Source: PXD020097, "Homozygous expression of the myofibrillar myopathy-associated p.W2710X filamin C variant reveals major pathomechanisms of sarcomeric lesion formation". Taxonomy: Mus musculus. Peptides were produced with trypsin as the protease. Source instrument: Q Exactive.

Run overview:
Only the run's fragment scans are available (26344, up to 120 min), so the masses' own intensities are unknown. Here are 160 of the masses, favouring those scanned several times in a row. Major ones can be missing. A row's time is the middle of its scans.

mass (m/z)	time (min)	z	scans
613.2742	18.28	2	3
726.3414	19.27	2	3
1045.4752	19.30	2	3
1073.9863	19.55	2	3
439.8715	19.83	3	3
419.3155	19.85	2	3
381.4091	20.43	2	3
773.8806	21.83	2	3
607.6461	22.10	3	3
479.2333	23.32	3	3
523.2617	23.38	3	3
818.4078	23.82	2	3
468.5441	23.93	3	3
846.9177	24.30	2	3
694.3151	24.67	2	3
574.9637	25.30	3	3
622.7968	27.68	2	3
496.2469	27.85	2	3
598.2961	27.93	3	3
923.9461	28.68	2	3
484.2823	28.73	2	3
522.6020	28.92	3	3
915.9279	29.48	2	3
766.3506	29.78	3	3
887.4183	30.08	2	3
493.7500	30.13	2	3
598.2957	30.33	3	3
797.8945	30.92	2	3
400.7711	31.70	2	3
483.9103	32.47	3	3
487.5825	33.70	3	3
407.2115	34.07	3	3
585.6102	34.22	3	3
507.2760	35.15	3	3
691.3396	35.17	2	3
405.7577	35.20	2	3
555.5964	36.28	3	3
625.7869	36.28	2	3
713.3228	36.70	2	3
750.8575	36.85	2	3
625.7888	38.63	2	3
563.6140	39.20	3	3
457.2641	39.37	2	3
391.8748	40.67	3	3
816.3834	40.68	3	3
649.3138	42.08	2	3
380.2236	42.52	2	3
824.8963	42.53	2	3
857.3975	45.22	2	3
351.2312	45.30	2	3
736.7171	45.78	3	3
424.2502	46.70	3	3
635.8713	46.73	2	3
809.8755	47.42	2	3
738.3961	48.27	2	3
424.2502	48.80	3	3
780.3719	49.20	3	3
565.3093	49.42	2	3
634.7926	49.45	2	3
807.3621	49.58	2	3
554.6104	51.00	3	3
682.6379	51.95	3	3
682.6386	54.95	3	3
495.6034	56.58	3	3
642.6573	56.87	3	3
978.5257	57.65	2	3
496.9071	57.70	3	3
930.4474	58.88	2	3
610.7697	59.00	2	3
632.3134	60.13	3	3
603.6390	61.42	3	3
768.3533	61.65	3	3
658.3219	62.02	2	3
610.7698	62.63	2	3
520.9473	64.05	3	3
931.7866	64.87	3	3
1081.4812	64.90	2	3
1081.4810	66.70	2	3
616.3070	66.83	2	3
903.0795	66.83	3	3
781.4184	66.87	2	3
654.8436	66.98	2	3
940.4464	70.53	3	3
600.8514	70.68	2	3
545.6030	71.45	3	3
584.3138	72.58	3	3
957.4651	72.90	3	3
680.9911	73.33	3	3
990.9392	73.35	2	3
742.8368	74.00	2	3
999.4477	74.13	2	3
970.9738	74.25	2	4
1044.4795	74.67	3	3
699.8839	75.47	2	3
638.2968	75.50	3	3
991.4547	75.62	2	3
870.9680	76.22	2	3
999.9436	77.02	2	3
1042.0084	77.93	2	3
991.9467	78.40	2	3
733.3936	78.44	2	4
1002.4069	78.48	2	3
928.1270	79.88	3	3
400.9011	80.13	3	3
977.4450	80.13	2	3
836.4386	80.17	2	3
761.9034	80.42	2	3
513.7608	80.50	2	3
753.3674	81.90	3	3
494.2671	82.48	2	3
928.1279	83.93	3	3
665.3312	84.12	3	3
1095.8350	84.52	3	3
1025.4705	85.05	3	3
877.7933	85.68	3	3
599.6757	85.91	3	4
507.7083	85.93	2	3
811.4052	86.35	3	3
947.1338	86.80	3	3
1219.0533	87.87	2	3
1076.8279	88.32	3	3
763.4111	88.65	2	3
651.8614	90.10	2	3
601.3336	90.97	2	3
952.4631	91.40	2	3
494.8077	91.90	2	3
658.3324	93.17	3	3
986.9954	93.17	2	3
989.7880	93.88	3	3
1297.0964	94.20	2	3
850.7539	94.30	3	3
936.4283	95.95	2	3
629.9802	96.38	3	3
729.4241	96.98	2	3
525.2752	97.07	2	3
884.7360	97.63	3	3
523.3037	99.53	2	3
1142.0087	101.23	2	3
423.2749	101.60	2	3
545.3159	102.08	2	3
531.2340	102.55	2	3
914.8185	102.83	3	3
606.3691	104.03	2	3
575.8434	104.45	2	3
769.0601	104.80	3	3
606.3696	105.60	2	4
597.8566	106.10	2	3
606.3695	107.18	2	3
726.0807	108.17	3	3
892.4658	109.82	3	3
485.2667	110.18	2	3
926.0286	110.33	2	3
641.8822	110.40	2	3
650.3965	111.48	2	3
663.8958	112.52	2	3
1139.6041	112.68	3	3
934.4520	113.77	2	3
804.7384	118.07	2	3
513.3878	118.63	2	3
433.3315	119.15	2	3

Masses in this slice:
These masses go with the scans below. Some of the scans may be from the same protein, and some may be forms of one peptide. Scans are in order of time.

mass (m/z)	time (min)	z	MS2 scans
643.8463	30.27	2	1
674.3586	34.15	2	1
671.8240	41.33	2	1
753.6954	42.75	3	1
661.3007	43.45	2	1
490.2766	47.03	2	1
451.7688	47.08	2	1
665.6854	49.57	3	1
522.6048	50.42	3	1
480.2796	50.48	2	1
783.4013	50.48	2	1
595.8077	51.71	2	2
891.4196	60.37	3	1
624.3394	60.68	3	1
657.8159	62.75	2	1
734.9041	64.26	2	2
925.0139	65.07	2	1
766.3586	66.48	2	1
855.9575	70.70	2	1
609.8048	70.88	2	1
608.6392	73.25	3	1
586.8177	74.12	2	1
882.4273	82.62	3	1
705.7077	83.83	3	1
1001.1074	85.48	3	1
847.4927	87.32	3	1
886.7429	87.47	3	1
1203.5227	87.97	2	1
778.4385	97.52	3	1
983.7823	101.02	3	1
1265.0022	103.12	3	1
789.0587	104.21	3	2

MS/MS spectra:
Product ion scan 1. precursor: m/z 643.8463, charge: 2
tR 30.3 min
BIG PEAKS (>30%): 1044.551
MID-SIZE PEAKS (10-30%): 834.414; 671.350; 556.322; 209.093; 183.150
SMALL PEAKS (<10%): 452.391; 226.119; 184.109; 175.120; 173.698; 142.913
Peak identities: [(175.120, "y1 +R"), (556.322, "y6"), (671.350, "y7 +D"), (834.414, "y8 +Y"), (1044.551, "y10 +PI"), (226.119, "b2-NH3")]
Top hit: NKPIYDGGAPVR
Probability: 90%

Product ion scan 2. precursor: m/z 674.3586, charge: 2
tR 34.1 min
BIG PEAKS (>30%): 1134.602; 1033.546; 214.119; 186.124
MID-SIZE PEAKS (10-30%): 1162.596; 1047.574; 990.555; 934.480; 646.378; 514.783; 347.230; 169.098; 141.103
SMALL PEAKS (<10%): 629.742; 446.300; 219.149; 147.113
Peak identities: [(147.113, "y1 +K"), (347.230, "y3 +TV"), (446.300, "y4 +V"), (646.378, "y6 +AE"), (990.555, "y9 +STK[+27.9949]"), (1047.574, "y10 +G"), (1134.602, "y11 +S"), (214.119, "b2 +NV"), (186.124, "a2")]
Top hit: NVSGSTK[+27.9949]AEVTVK
Probability: 85%

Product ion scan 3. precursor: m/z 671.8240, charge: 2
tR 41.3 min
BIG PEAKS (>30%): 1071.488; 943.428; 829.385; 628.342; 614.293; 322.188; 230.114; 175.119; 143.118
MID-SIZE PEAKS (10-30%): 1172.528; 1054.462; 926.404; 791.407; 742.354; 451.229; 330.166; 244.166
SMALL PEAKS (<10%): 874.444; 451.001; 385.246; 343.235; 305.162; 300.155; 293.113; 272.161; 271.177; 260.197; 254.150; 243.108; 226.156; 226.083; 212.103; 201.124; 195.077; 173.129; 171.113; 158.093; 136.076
Peak identities: [(175.119, "y1 +R"), (322.188, "y2 +F"), (451.229, "y3 +E"), (614.293, "y4 +Y"), (742.354, "y5 +Q"), (829.385, "y6 +S"), (943.428, "y7 +N"), (1071.488, "y8 +Q"), (1172.528, "y9 +T"), (171.113, "b2 +GL"), (272.161, "b3 +T"), (158.093, "y1-NH3"), (305.162, "y2-NH3"), (926.404, "y7-NH3"), (1054.462, "y8-NH3"), (254.150, "b3-H2O"), (143.118, "a2"), (244.166, "a3"), (212.103, "int(TQ-H2O)"), (230.114, "int(TQ)"), (243.108, "int(QN)"), (293.113, "int(YE)"), (136.076, "imm(Y)")]
Top hit: GLTQNSQYEFR
Probability: 99%

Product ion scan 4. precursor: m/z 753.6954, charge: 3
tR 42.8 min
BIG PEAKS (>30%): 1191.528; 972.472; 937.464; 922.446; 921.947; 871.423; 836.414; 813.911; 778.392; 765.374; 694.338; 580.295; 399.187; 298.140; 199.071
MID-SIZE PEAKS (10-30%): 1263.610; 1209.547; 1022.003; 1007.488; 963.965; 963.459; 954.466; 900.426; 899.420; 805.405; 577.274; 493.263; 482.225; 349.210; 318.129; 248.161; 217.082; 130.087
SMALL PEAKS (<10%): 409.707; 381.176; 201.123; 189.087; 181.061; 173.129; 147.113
Peak identities: [(147.113, "y1 +K"), (248.161, "y2 +T"), (349.210, "y3 +T"), (493.263, "y5 +SG"), (580.295, "y6 +S"), (694.338, "y7 +N"), (765.374, "y8 +A"), (836.414, "y9 +A"), (937.464, "y10 +T"), (778.392, "y15^2+"), (813.911, "y16^2+ +A"), (871.423, "y17^2+ +D"), (921.947, "y18^2+ +T"), (972.472, "y19^2+ +T"), (1022.003, "y20^2+ +V"), (217.082, "b2 +ES"), (1209.547, "b11"), (130.087, "y1-NH3"), (409.707, "y9-H2O^2+"), (963.459, "y19-H2O^2+"), (963.965, "y19-NH3^2+"), (199.071, "b2-H2O"), (298.140, "b3-H2O"), (399.187, "b4-H2O"), (899.420, "b9-H2O"), (1191.528, "b11-H2O"), (189.087, "a2"), (173.129, "int(VT-CO)"), (201.123, "int(VT)"), (318.129, "int(TTD)"), (900.426, "b9-H2O iso1"), (922.446, "y18^2+ iso1")]
Top hit: ESVTTDAGRYEITAANSSGTTK
Probability: 99%

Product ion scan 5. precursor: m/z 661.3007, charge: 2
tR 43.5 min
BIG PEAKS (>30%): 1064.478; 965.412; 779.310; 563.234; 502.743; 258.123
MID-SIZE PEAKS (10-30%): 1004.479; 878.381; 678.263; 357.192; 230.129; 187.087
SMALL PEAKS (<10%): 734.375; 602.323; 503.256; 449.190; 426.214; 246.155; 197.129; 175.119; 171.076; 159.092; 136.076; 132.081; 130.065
Peak identities: [(175.119, "y1 +R"), (449.190, "y3 +C[+57.0215]N"), (563.234, "y4 +N"), (678.263, "y5 +N[+0.9840]"), (779.310, "y6 +T"), (878.381, "y7 +V"), (965.412, "y8 +S"), (1064.478, "y9 +V"), (258.123, "b2 +AW"), (357.192, "b3 +V"), (426.214, "b4-H2O"), (230.129, "a2"), (159.092, "imm(W)")]
Top hit: AWVSVTN[+0.9840]NC[+57.0215]NR
Probability: 95%

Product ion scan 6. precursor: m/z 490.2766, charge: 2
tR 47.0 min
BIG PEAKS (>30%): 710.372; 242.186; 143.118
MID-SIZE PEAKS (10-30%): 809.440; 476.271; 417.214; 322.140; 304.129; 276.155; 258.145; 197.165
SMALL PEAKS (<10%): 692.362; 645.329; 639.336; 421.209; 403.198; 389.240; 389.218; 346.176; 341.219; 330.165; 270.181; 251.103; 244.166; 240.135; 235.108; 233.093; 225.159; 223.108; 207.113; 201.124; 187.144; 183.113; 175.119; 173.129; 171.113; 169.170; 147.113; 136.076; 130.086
Peak identities: [(147.113, "y1 +K"), (276.155, "y2 +E"), (389.240, "y3 +I"), (476.271, "y4 +S"), (639.336, "y5 +Y"), (710.372, "y6 +A"), (809.440, "y7 +V"), (171.113, "b1 +[+57.0215]-I"), (270.181, "b2 +V"), (341.219, "b3 +A"), (130.086, "y1-NH3"), (258.145, "y2-H2O"), (692.362, "y6-H2O"), (143.118, "a1"), (242.186, "a2"), (173.129, "int(SI-CO)"), (183.113, "int(SI-H2O)"), (201.124, "int(SI)"), (207.113, "int(AY-CO)"), (223.108, "int(YS-CO)"), (233.093, "int(YS-H2O)"), (235.108, "int(AY)"), (251.103, "int(YS)"), (304.129, "int(AYS-H2O)"), (322.140, "int(AYS)"), (330.165, "int(SIE)"), (421.209, "int(VAYS)"), (136.076, "imm(Y)")]
Top hit: [+57.0215]-IVAYSIEK
Probability: 85%

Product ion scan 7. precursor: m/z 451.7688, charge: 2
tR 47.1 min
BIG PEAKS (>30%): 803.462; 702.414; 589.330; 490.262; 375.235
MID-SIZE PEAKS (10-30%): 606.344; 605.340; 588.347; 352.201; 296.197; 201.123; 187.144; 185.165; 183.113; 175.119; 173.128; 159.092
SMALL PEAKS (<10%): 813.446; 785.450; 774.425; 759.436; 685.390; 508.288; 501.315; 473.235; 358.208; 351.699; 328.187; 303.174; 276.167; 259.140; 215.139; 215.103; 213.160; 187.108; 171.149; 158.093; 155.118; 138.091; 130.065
Peak identities: [(175.119, "y1 +R"), (276.167, "y2 +T"), (375.235, "y3 +V"), (490.262, "y4 +D"), (589.330, "y5 +V"), (702.414, "y6 +L"), (803.462, "y7 +T"), (201.123, "b2 +VT"), (158.093, "y1-NH3"), (259.140, "y2-NH3"), (358.208, "y3-NH3"), (473.235, "y4-NH3"), (685.390, "y6-NH3"), (785.450, "y7-H2O"), (183.113, "b2-H2O"), (296.197, "b3-H2O"), (173.128, "a2"), (185.165, "int(LV-CO)"), (187.108, "int(VD-CO)"), (187.144, "int(TL-CO)"), (213.160, "int(LV)"), (215.103, "int(VD)"), (215.139, "int(TL)"), (328.187, "int(LVD)")]
Top hit: VTLVDVTR
Probability: 99%

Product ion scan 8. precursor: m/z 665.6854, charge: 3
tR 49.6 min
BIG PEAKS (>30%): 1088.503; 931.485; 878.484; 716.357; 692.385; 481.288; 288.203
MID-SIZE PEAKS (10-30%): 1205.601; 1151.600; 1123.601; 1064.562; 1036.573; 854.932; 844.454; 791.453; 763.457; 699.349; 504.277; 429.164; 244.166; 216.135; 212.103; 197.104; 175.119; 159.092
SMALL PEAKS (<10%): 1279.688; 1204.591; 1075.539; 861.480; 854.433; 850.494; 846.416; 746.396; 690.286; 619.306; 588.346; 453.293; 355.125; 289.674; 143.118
Peak identities: [(175.119, "y1 +R"), (288.203, "y2 +L"), (504.277, "y4 +TD"), (619.306, "y5 +D"), (716.357, "y6 +P"), (844.454, "y7 +K"), (931.485, "y8 +S"), (1204.591, "y10 +SW"), (481.288, "b4"), (289.674, "b5^2+ +P"), (692.385, "b6 +N"), (791.453, "b7 +V"), (878.484, "b8 +S"), (1064.562, "b9 +W"), (1151.600, "b10 +S"), (1279.688, "b11 +K"), (746.396, "b13^2+ +PD"), (854.433, "b15^2+ +TD"), (453.293, "a4"), (763.457, "a7"), (850.494, "a8"), (1036.573, "a9"), (1123.601, "a10"), (212.103, "int(PN)"), (216.135, "int(SK)"), (429.164, "int(PDTD)"), (159.092, "imm(W)"), (854.932, "b15^2+ iso1")]
Top hit: [+57.0215]-GRPIPNVSWSKPDTDLR
Probability: 40%

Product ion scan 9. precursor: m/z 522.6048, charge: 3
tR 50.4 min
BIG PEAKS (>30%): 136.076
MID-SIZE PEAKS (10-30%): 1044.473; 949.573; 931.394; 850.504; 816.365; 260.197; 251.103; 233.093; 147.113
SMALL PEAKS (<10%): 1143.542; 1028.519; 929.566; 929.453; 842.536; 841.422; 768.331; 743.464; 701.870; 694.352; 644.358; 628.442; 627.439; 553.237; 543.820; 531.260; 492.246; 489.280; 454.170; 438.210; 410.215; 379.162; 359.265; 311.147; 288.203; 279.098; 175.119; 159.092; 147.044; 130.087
Peak identities: [(147.113, "y1 +K"), (260.197, "y2 +L"), (359.265, "y3 +V"), (850.504, "y7"), (949.573, "y8 +V"), (543.820, "y9^2+ +H"), (644.358, "y12^2+ +GGS"), (701.870, "y13^2+ +D"), (279.098, "b2 +YD"), (931.394, "b9"), (130.087, "y1-NH3"), (251.103, "a2"), (379.162, "int(TNY)"), (492.246, "int(TNYI)"), (136.076, "imm(Y)")]
Top hit: YDGGSHVTNYIVLK
Probability: 99%

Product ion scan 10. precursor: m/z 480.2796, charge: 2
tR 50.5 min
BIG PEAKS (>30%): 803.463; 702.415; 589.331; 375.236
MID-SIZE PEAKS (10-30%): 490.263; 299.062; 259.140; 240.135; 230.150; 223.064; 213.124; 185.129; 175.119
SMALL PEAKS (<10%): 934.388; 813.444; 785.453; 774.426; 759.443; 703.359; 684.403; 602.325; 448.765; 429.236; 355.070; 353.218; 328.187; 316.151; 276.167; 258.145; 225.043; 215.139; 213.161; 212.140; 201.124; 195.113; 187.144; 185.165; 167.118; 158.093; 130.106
Relative to scan 7, this peptide measures about 57.02 Da heavier. Recurring here: scan 7's y1, y2, y3, y4, y5, y6 and y7. Moved by the same mass: that scan's b2 to 258.145.
Peak identities: [(175.119, "y1 +R"), (276.167, "y2 +T"), (375.236, "y3 +V"), (490.263, "y4 +D"), (589.331, "y5 +V"), (702.415, "y6 +L"), (803.463, "y7 +T"), (258.145, "b2 +[+57.0215]-VT"), (158.093, "y1-NH3"), (259.140, "y2-NH3"), (240.135, "b2-H2O"), (353.218, "b3-H2O"), (230.150, "a2"), (185.165, "int(LV-CO)"), (187.144, "int(TL-CO)"), (201.124, "int(VT)"), (213.161, "int(LV)"), (215.139, "int(TL)"), (316.151, "int(DVT)"), (328.187, "int(LVD)"), (429.236, "int(TLVD)")]
Top hit: [+57.0215]-VTLVDVTR
Probability: 90%

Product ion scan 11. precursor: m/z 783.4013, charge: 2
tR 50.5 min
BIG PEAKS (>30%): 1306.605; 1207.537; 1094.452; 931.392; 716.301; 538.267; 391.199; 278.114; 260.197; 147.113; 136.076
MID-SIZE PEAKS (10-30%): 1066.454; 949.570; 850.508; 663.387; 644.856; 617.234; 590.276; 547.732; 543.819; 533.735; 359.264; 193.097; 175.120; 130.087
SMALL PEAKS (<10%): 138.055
Same neutral mass as scan 9, at another charge and at about the same time. Shared peaks include scan 9's b9, y1, y2, y3, y7, y8 and y9^2+.
Peak identities: [(147.113, "y1 +K"), (260.197, "y2 +L"), (359.264, "y3 +V"), (850.508, "y7"), (949.570, "y8 +V"), (543.819, "y9^2+ +H"), (617.234, "b6"), (716.301, "b7 +V"), (931.392, "b9 +TN"), (1094.452, "b10 +Y"), (547.732, "b10^2+"), (1207.537, "b11 +I"), (1306.605, "b12 +V"), (130.087, "y1-NH3"), (1066.454, "a10"), (278.114, "int(NY)"), (391.199, "int(NYI)"), (136.076, "imm(Y)")]
Top hit: YDGGSHVTNYIVLK
Probability: 99%

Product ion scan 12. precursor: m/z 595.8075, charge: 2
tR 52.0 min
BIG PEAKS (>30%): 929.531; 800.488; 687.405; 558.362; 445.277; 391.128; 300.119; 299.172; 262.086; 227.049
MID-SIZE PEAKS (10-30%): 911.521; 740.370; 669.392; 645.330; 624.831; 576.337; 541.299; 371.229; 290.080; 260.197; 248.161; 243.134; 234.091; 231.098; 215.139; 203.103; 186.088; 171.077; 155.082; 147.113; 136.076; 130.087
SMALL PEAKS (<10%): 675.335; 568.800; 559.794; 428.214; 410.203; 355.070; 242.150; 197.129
Peak identities: [(147.113, "y1 +K"), (260.197, "y2 +L"), (445.277, "y4 +GQ"), (558.362, "y5 +I"), (687.405, "y6 +E"), (800.488, "y7 +I"), (929.531, "y8 +E"), (262.086, "b2 +TC[+57.0215]"), (391.128, "b3 +E"), (130.087, "y1-NH3"), (371.229, "y3-NH3"), (669.392, "y6-H2O"), (911.521, "y8-H2O"), (234.091, "a2"), (186.088, "int(GQ)"), (215.139, "int(EI-CO)"), (242.150, "int(QL)"), (243.134, "int(EI)"), (290.080, "int(C[+57.0215]E)"), (299.172, "int(IGQ)"), (428.214, "int(EIGQ)")]
Top hit: TC[+57.0215]EIEIGQLK
Probability: 99%

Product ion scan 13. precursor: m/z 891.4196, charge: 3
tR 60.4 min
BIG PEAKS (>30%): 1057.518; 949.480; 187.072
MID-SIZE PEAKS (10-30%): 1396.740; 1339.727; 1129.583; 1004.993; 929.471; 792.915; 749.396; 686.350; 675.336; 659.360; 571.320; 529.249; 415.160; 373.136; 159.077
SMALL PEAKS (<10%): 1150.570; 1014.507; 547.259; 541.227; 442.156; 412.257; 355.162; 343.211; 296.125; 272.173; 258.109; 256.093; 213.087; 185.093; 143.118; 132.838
Peak identities: [(272.173, "y2 +PR"), (343.211, "y3 +A"), (571.320, "y5 +VE"), (686.350, "y6 +D"), (929.471, "y8 +KD"), (1129.583, "y10 +TV"), (1339.727, "y12 +PI"), (1396.740, "y13 +G"), (749.396, "y14^2+ +T"), (792.915, "y15^2+ +S"), (949.480, "y18^2+ +PSE"), (1057.518, "y20^2+ +SE"), (1150.570, "y22^2+ +SV"), (187.072, "b2 +N[+0.9840]A"), (258.109, "b3 +A"), (373.136, "b4 +D"), (1004.993, "y19-H2O^2+"), (442.156, "b5-H2O"), (541.227, "b6-H2O"), (159.077, "a2"), (185.093, "int(PS)")]
Top hit: N[+0.9840]AADSVSEPSESTGPITVKDDVEAPR
Probability: 98%

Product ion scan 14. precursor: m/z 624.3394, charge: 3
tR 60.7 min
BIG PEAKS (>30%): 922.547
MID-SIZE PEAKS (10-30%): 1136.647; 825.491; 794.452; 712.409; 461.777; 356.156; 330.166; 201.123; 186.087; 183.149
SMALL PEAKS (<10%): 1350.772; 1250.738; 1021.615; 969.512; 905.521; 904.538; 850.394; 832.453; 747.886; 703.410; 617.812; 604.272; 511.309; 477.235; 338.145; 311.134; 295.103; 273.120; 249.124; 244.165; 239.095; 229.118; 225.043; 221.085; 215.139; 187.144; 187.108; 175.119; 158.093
Peak identities: [(244.165, "y2 +PK"), (712.409, "y7"), (825.491, "y8 +I"), (922.547, "y9 +P"), (461.777, "y9^2+"), (1021.615, "y10 +V"), (511.309, "y10^2+"), (1136.647, "y11 +D"), (1350.772, "y13 +TI"), (186.087, "b2 +[+57.0215]-AG"), (273.120, "b3 +S"), (850.394, "b8"), (904.538, "y9-H2O"), (905.521, "y9-NH3"), (356.156, "b4-H2O"), (604.272, "b6-H2O"), (158.093, "a2"), (187.144, "int(TI-CO)"), (201.123, "int(IS)"), (215.139, "int(TI)"), (229.118, "int(ID)"), (249.124, "int(TF)"), (330.166, "int(TID)"), (477.235, "int(FTID)")]
Top hit: [+57.0215]-AGSTFTIDVPISGRPAPK
Probability: 65%

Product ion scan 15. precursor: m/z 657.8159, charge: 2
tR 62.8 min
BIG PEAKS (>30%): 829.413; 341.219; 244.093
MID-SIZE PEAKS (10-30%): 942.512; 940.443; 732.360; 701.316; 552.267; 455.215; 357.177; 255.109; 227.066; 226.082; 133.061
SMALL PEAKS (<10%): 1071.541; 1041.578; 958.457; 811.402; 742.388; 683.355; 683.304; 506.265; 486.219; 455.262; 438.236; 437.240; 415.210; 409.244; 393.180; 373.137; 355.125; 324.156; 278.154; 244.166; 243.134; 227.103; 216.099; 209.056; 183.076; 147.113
Peak identities: [(147.113, "y1 +K"), (278.154, "y2 +M"), (393.180, "y3 +D"), (506.265, "y4 +I"), (732.360, "y6 +PE"), (829.413, "y7 +P"), (415.210, "y7^2+"), (958.457, "y8 +E"), (1071.541, "y9 +L"), (244.093, "b2 +DQ"), (357.177, "b3 +L"), (486.219, "b4 +E"), (811.402, "y7-H2O"), (940.443, "y8-H2O"), (226.082, "b2-H2O"), (227.066, "b2-NH3"), (216.099, "a2"), (227.103, "int(EP)"), (243.134, "int(LE)"), (324.156, "int(EPP)"), (437.240, "int(LEPP)"), (455.215, "int(PEID)"), (552.267, "int(PPEID)"), (683.304, "int(PPEIDM)")]
Top hit: DQLEPPEIDMK
Probability: 99%
Likely interfering peptide: EDQIFPMNPPK, charge 2, m/z 658.32; its peaks: y2 244.166, y3 341.219, b3 373.137, y4 455.262, y6 683.355

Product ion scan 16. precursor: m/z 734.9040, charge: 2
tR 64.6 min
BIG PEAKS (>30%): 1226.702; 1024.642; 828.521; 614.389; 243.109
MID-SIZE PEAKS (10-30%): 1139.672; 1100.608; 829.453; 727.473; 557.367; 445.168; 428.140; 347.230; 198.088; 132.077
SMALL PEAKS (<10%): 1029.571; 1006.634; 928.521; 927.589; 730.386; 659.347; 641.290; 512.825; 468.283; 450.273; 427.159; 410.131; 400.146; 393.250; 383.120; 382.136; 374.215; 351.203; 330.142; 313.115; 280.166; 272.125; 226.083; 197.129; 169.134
Peak identities: [(347.230, "y3 +TVK"), (557.367, "y5 +PL"), (614.389, "y6 +G"), (727.473, "y7 +I"), (828.521, "y8 +T"), (927.589, "y9 +V"), (1024.642, "y10 +P"), (512.825, "y10^2+"), (1139.672, "y11 +D"), (1226.702, "y12 +S"), (243.109, "b2 +[+57.0215]-GQ"), (330.142, "b3 +S"), (445.168, "b4 +D"), (641.290, "b6 +PV"), (1006.634, "y10-H2O"), (226.083, "b2-NH3"), (313.115, "b3-NH3"), (427.159, "b4-H2O"), (428.140, "b4-NH3"), (169.134, "int(PV-CO)"), (197.129, "int(PV)"), (468.283, "int(PVTIG)")]
Top hit: [+57.0215]-GQSDPVTIGPLTVK
Probability: 65%

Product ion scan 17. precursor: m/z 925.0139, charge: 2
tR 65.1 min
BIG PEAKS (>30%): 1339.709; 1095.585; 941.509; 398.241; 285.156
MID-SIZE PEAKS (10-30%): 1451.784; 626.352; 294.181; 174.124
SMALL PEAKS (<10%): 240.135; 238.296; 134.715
Peak identities: [(294.181, "y2 +FK"), (941.509, "y9"), (1095.585, "y11 +PG"), (1451.784, "y14 +LDK"), (285.156, "b2 +[+57.0215]-VQ"), (398.241, "b3 +I"), (626.352, "b5 +LD")]
Top hit: [+57.0215]-VQILDKPGPPGGPIEFK
Probability: 40%

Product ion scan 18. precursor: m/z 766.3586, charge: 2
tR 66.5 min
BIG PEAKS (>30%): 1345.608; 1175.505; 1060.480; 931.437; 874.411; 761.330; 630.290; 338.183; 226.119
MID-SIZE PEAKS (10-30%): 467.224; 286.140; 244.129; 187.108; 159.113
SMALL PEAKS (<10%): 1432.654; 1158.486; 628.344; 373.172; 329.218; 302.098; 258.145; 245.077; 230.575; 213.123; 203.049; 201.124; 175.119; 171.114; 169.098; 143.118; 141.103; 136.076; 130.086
Peak identities: [(175.119, "y1 +R"), (338.183, "y2 +Y"), (467.224, "y3 +E"), (630.290, "y4 +Y"), (761.330, "y5 +M"), (874.411, "y6 +L"), (931.437, "y7 +G"), (1060.480, "y8 +E"), (1175.505, "y9 +D"), (1345.608, "y11 +GL"), (1432.654, "y12 +S"), (187.108, "b2 +VS"), (244.129, "b3 +G"), (1158.486, "y9-NH3"), (169.098, "b2-H2O"), (226.119, "b3-H2O"), (159.113, "a2"), (143.118, "int(GL-CO)"), (171.114, "int(GL)"), (245.077, "int(DE)"), (258.145, "int(SGL)"), (286.140, "int(GLD)"), (302.098, "int(DEG)"), (373.172, "int(SGLD)"), (136.076, "imm(Y)")]
Top hit: VSGLDEGLMYEYR
Probability: 99%

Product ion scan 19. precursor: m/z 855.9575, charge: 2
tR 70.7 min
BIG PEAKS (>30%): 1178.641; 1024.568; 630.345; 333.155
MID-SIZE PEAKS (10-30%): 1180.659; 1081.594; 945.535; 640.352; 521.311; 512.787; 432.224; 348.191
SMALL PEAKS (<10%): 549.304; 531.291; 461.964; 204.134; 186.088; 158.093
Peak identities: [(630.345, "y5"), (1024.568, "y9"), (512.787, "y9^2+"), (1081.594, "y10 +G"), (640.352, "y12^2+ +TP"), (186.088, "b2 +NA"), (333.155, "b3 +F"), (432.224, "b4 +V"), (158.093, "a2"), (348.191, "int(FVT)"), (549.304, "int(PGPPSI)")]
Top hit: NAFVTPGPPSIPE[+57.0215]VTK
Probability: 20%
Other possibilities: NAFVTPGPPSIPEVTK[+57.0215], 20%

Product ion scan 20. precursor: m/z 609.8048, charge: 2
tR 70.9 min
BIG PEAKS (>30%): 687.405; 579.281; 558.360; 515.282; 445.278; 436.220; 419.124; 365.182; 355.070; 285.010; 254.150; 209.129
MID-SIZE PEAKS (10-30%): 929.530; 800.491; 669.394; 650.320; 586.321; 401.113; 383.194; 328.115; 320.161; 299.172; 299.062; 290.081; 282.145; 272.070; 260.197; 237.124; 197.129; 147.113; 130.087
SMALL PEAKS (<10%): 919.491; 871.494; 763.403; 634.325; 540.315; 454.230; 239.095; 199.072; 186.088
Against scan 12, the neutral mass is about 27.99 Da heavier. Recurring here: that scan's y1, y2, y4, y5, y6, y7 and y8. Shifted by that mass: that scan's b2 to 290.081, b3 to 419.124.
Peak identities: [(147.113, "y1 +K"), (260.197, "y2 +L"), (445.278, "y4 +GQ"), (558.360, "y5 +I"), (687.405, "y6 +E"), (800.491, "y7 +I"), (929.530, "y8 +E"), (290.081, "b2 +[+27.9949]-TC[+57.0215]"), (419.124, "b3 +E"), (130.087, "y1-NH3"), (669.394, "y6-H2O"), (272.070, "b2-H2O"), (401.113, "b3-H2O"), (299.172, "int(IGQ)")]
Top hit: [+27.9949]-TC[+57.0215]EIEIGQLK
Probability: 85%

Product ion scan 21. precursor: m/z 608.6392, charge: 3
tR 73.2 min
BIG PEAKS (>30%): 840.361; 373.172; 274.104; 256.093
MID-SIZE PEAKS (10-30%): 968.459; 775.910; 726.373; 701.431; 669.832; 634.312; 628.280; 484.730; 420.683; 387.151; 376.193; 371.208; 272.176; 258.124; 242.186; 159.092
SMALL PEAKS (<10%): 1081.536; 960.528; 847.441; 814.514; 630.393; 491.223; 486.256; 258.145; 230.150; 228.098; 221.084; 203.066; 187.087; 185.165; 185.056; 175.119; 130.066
Peak identities: [(175.119, "y1 +R"), (376.193, "y4 +GGS"), (491.223, "y5 +D"), (628.280, "y6 +H"), (840.361, "y8 +PD"), (420.683, "y8^2+"), (968.459, "y9 +K"), (484.730, "y9^2+"), (1081.536, "y10 +L"), (634.312, "y11^2+ +W"), (669.832, "y12^2+ +A"), (726.373, "y13^2+ +L"), (775.910, "y14^2+ +V"), (203.066, "b2 +[+27.9949]-SS"), (274.104, "b3 +A"), (373.172, "b4 +V"), (486.256, "b5 +L"), (185.056, "b2-H2O"), (256.093, "b3-H2O"), (242.186, "int(LK)"), (258.124, "int(AW)"), (258.145, "int(SAV)"), (371.208, "int(LAW)"), (159.092, "imm(W)")]
Top hit: [+27.9949]-SSAVLAWLKPDHDGGSR
Probability: 80%

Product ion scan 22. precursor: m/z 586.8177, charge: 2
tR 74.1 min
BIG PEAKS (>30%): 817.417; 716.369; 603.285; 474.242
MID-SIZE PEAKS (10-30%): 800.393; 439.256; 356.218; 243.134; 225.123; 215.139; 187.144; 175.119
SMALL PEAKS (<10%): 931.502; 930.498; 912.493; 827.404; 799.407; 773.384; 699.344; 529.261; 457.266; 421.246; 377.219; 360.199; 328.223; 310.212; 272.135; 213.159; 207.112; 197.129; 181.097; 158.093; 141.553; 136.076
Peak identities: [(175.119, "y1 +R"), (360.199, "y3 +AN"), (474.242, "y4 +N"), (603.285, "y5 +E"), (716.369, "y6 +I"), (817.417, "y7 +T"), (930.498, "y8 +L"), (243.134, "b2 +[+27.9949]-TL"), (356.218, "b3 +L"), (457.266, "b4 +T"), (158.093, "y1-NH3"), (272.135, "y2-NH3"), (699.344, "y6-NH3"), (799.407, "y7-H2O"), (800.393, "y7-NH3"), (912.493, "y8-H2O"), (225.123, "b2-H2O"), (439.256, "b4-H2O"), (215.139, "a2"), (328.223, "a3"), (931.502, "y8 iso1")]
Top hit: [+27.9949]-TLLTIENANR
Probability: 85%

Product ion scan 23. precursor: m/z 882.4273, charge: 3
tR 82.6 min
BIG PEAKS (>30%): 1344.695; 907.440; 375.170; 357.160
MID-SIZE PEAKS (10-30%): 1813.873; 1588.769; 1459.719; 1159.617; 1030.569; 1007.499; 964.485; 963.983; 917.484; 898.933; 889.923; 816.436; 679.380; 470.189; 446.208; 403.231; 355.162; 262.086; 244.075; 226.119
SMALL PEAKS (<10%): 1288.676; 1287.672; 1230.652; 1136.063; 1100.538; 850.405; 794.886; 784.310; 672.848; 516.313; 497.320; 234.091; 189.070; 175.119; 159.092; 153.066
Peak identities: [(175.119, "y1 +R"), (403.231, "y3 +VE"), (516.313, "y4 +I"), (679.380, "y5 +Y"), (816.436, "y6 +H"), (917.484, "y7 +T"), (1030.569, "y8 +I"), (1159.617, "y9 +E"), (1230.652, "y10 +A"), (1287.672, "y11 +G"), (1344.695, "y12 +G"), (672.848, "y12^2+"), (1459.719, "y13 +D"), (1588.769, "y14 +E"), (794.886, "y14^2+"), (1813.873, "y16 +PQ"), (907.440, "y16^2+"), (963.983, "y17^2+ +L"), (1007.499, "y18^2+ +S"), (1100.538, "y19^2+ +W"), (1136.063, "y20^2+ +A"), (262.086, "b2 +C[+57.0215]T"), (375.170, "b3 +L"), (446.208, "b4 +A"), (850.405, "y15-NH3^2+"), (898.933, "y16-NH3^2+"), (244.075, "b2-H2O"), (357.160, "b3-H2O"), (234.091, "a2"), (226.119, "int(PQ)"), (355.162, "int(PQE)"), (470.189, "int(PQED)"), (159.092, "imm(W)"), (964.485, "y17^2+ iso1"), (1288.676, "y11 iso1")]
Top hit: C[+57.0215]TLAWSLPQEDGGAEITHYIVER
Probability: 99%

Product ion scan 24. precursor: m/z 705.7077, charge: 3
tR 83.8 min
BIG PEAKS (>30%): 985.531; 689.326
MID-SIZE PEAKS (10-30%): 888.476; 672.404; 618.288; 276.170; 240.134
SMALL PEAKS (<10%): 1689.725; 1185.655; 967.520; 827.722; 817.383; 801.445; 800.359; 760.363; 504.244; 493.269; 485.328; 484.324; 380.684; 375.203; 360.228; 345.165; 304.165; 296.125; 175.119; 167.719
Peak identities: [(175.119, "y1 +R"), (484.324, "y4 +PLV"), (672.404, "y6 +TS"), (801.445, "y7 +E"), (888.476, "y8 +S"), (985.531, "y9 +P"), (493.269, "y9^2+"), (1185.655, "y11 +SL"), (304.165, "b2 +[+57.0215]-VF"), (375.203, "b3 +A"), (504.244, "b4 +E"), (618.288, "b5 +N"), (689.326, "b6 +A"), (760.363, "b7 +A"), (817.383, "b8 +G"), (967.520, "y9-H2O"), (800.359, "b8-NH3"), (276.170, "a2")]
Top hit: [+57.0215]-VFAENAAGLSLPSETSPLVR
Probability: 75%

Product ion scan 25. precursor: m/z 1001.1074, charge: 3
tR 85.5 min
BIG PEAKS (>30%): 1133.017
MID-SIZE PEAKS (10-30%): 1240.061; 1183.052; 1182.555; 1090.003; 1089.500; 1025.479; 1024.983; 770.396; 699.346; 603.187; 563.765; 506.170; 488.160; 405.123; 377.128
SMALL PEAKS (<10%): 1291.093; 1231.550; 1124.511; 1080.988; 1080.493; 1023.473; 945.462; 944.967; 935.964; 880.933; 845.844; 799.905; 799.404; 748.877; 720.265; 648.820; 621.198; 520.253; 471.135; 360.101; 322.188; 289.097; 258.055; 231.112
Peak identities: [(322.188, "y2 +FR"), (770.396, "y5 +RYE"), (520.253, "y8^2+ +PGD"), (563.765, "y9^2+ +S"), (648.820, "y11^2+ +GL"), (699.346, "y12^2+ +T"), (748.877, "y13^2+ +V"), (799.404, "y14^2+ +T"), (880.933, "y15^2+ +Y"), (944.967, "y16^2+ +Q"), (1024.983, "y17^2+ +C[+57.0215]"), (1089.500, "y18^2+ +E"), (1133.017, "y19^2+ +S"), (1182.555, "y20^2+ +V"), (1240.061, "y21^2+ +D"), (935.964, "y16-H2O^2+"), (1080.493, "y18-H2O^2+"), (1080.988, "y18-NH3^2+"), (1124.511, "y19-NH3^2+"), (1231.550, "y21-NH3^2+"), (258.055, "b2-NH3"), (405.123, "b3-NH3"), (506.170, "b4-NH3"), (621.198, "b5-NH3"), (720.265, "b6-NH3"), (289.097, "int(C[+57.0215]Q)"), (1025.479, "y17^2+ iso1"), (1090.003, "y18^2+ iso1"), (1183.052, "y20^2+ iso1")]
Top hit: C[+57.0215]NFTDVSEC[+57.0215]QYTVTGLSPGDRYEFR
Probability: 99%

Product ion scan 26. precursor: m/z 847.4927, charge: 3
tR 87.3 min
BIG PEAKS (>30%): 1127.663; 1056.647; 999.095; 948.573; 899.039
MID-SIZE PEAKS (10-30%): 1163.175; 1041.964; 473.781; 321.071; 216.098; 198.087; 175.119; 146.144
Peak identities: [(175.119, "y1 +R"), (473.781, "y9^2+"), (899.039, "y17^2+"), (948.573, "y18^2+ +V"), (999.095, "y19^2+ +T"), (1127.663, "y22^2+ +GSI"), (1163.175, "y23^2+ +A"), (216.098, "b2 +NT"), (198.087, "b2-H2O")]
Top hit: NTAGSITVPITVIVLDRPGPPGPIR
Probability: 90%

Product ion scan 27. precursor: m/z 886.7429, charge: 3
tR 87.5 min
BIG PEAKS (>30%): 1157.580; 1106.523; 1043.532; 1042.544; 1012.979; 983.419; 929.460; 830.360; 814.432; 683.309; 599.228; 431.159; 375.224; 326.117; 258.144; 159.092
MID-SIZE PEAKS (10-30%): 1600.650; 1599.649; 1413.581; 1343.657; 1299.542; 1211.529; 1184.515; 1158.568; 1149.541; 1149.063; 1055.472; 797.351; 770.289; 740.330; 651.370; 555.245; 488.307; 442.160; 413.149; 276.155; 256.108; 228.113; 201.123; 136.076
Peak identities: [(276.155, "y2 +EK"), (375.224, "y3 +V"), (488.307, "y4 +I"), (651.370, "y5 +Y"), (814.432, "y6 +Y"), (929.460, "y7 +D"), (1042.544, "y8 +I"), (1157.580, "y9 +D"), (1012.979, "y18^2+"), (1149.541, "y20^2+ +SW"), (258.144, "y2-H2O"), (830.360, "b7-NH3"), (1055.472, "b9-NH3"), (1184.515, "b10-NH3"), (1299.542, "b11-NH3"), (1413.581, "b13-NH3"), (1599.649, "b15-NH3"), (201.123, "int(SL)"), (442.160, "int(DYY)"), (555.245, "int(IDYY)"), (136.076, "imm(Y)"), (159.092, "imm(W)"), (1600.650, "b15-NH3 iso1")]
Top hit: C[+57.0215]SLSWGRPQEDGGADIDYYIVEK
Probability: 90%

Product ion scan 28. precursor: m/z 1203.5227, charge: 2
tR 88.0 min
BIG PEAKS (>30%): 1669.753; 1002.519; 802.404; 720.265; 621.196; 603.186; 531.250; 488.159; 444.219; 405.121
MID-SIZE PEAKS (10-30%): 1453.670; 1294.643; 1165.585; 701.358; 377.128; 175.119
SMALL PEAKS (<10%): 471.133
Peak identities: [(175.119, "y1 +R"), (444.219, "y4 +PGD"), (531.250, "y5 +S"), (701.358, "y7 +GL"), (802.404, "y8 +T"), (1002.519, "y10 +TV"), (1165.585, "y11 +Y"), (1453.670, "y13 +C[+57.0215]Q"), (1669.753, "y15 +SE"), (405.121, "b3-NH3"), (621.196, "b5-NH3"), (720.265, "b6-NH3")]
Top hit: C[+57.0215]NFTDVSEC[+57.0215]QYTVTGLSPGDR
Probability: 90%

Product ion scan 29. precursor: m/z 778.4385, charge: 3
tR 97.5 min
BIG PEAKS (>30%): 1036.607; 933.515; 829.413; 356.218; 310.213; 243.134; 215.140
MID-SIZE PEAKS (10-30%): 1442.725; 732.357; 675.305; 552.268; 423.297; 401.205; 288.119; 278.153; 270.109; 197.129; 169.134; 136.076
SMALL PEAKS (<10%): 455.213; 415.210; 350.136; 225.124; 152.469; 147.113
Compared with scan 15, the neutral mass is about 1018.68 Da heavier. Recurring here: that scan's y1, y2, y6, y7 and y7^2+.
Peak identities: [(147.113, "y1 +K"), (278.153, "y2 +M"), (732.357, "y6"), (829.413, "y7 +P"), (415.210, "y7^2+"), (1442.725, "y12"), (243.134, "b2 +EL"), (356.218, "b3 +L"), (225.124, "b2-H2O"), (215.140, "a2"), (169.134, "int(PV-CO)"), (197.129, "int(PV)"), (310.213, "int(LPV)"), (423.297, "int(LLPV)"), (455.213, "int(PEID)"), (552.268, "int(PPEID)")]
Top hit: ELLLPVLIKDQLEPPEIDMK
Probability: 90%

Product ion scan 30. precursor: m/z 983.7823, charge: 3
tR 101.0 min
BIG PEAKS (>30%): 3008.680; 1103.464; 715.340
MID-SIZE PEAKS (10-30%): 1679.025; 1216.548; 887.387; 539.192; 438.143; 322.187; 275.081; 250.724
Peak identities: [(322.187, "y2 +FR"), (715.340, "y5 +TYE"), (887.387, "y7 +GD"), (1103.464, "y9 +SE"), (1216.548, "y10 +L"), (275.081, "b2 +C[+57.0215]N"), (438.143, "b3 +Y"), (539.192, "b4 +T")]
Top hit: C[+57.0215]NYTIVSDNFFTVTALSEGDTYEFR
Probability: 90%

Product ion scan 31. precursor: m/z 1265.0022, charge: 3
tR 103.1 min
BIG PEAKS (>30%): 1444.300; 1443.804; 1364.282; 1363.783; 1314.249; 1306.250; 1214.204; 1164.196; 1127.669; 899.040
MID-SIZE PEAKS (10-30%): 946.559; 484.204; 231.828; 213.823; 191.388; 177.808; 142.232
Peak identities: [(946.559, "y9"), (899.040, "y17^2+"), (1127.669, "y22^2+"), (1314.249, "y26^2+"), (1363.783, "y27^2+ +V"), (1443.804, "y28^2+ +C[+57.0215]"), (484.204, "b5-H2O"), (1364.282, "y27^2+ iso1"), (1444.300, "y28^2+ iso1")]
Top hit: EDVGTYELC[+57.0215]VSNTAGSITVPITVIVLDRPGPPGPIR
Probability: 60%

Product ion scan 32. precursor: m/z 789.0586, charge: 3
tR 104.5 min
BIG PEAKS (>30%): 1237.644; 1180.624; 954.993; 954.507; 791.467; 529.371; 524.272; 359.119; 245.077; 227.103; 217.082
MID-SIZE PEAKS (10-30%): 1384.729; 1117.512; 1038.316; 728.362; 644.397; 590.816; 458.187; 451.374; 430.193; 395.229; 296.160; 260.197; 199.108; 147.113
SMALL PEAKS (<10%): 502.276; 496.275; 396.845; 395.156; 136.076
Peak identities: [(147.113, "y1 +K"), (260.197, "y2 +I"), (529.371, "y5 +GLV"), (644.397, "y6 +D"), (791.467, "y7 +F"), (1180.624, "y10 +PEY"), (590.816, "y10^2+"), (1237.644, "y11 +G"), (245.077, "b2 +DE"), (359.119, "b3 +N"), (458.187, "b4 +V"), (217.082, "a2"), (430.193, "a4"), (199.108, "int(PT)"), (227.103, "int(PE)"), (296.160, "int(PPT)"), (395.229, "int(VPPT)"), (524.272, "int(PPTVE)"), (136.076, "imm(Y)")]
Top hit: DENVPPTVEFGPEYFDGLVIK
Probability: 99%

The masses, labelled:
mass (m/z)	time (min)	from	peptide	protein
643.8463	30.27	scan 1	NKPIYDGGAPVR	Ttn
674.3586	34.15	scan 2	NVSGSTK[+27.9949]AEVTVK	Ttn
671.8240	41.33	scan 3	GLTQNSQYEFR	Ttn
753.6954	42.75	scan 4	ESVTTDAGRYEITAANSSGTTK	Ttn
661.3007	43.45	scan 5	AWVSVTN[+0.9840]NC[+57.0215]NR	Ttn
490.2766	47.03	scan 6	[+57.0215]-IVAYSIEK	Ttn
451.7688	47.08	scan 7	VTLVDVTR	Ttn
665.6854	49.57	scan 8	[+57.0215]-GRPIPNVSWSKPDTDLR (only a guess)	Ttn, if the peptide is right
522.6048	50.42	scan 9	YDGGSHVTNYIVLK	Ttn
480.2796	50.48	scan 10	[+57.0215]-VTLVDVTR	Ttn
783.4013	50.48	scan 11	YDGGSHVTNYIVLK	Ttn
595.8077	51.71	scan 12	TC[+57.0215]EIEIGQLK	Ttn
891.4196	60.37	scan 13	N[+0.9840]AADSVSEPSESTGPITVKDDVEAPR	Ttn
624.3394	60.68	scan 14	[+57.0215]-AGSTFTIDVPISGRPAPK (uncertain)	Ttn, if the peptide is right
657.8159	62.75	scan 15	DQLEPPEIDMK	Ttn
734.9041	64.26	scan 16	[+57.0215]-GQSDPVTIGPLTVK (uncertain)	Ttn, if the peptide is right
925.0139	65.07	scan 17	[+57.0215]-VQILDKPGPPGGPIEFK (only a guess)	Ttn, if the peptide is right
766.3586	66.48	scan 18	VSGLDEGLMYEYR	Ttn
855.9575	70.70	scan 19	NAFVTPGPPSIPE[+57.0215]VTK (only a guess)	Ttn, if the peptide is right
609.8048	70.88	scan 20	[+27.9949]-TC[+57.0215]EIEIGQLK	Ttn
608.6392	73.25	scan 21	[+27.9949]-SSAVLAWLKPDHDGGSR (uncertain)	Ttn, if the peptide is right
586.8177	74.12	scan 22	[+27.9949]-TLLTIENANR	Ttn
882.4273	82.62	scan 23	C[+57.0215]TLAWSLPQEDGGAEITHYIVER	Ttn
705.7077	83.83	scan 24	[+57.0215]-VFAENAAGLSLPSETSPLVR (uncertain)	Ttn, if the peptide is right
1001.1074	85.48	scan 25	C[+57.0215]NFTDVSEC[+57.0215]QYTVTGLSPGDRYEFR	Ttn
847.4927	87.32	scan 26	NTAGSITVPITVIVLDRPGPPGPIR	Ttn
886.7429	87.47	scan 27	C[+57.0215]SLSWGRPQEDGGADIDYYIVEK	Ttn
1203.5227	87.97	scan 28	C[+57.0215]NFTDVSEC[+57.0215]QYTVTGLSPGDR	Ttn
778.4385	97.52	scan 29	ELLLPVLIKDQLEPPEIDMK	Ttn
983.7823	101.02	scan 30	C[+57.0215]NYTIVSDNFFTVTALSEGDTYEFR	Ttn
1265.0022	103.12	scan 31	EDVGTYELC[+57.0215]VSNTAGSITVPITVIVLDRPGPPGPIR (uncertain)	Ttn, if the peptide is right
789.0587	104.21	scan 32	DENVPPTVEFGPEYFDGLVIK	Ttn

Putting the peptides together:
- Scans 1, 2, 3, 4, 5, 6, 7, 9, 10, 11, 12, 13, 15, 18, 20, 22, 23, 25, 26, 27, 28, 29, 30 and 32: 21 peptides of Titin (Ttn, A2ASS6). These scans cover residues 26813-26824, 27091-27098, 27260-27284, 27437-27449, 27552-27577, 27689-27711, 28029-28038, 28112-28122, 28249-28268, 28327-28348, 28385-28398, 28620-28630, 29306-29315, 29675-29682, 29692-29716, 29740-29760, 29824-29836, 30780-30804 and 30946-30968 of its 35213 residues. Scans 8, 14, 16, 17, 19, 21, 24 and 31 may belong here too.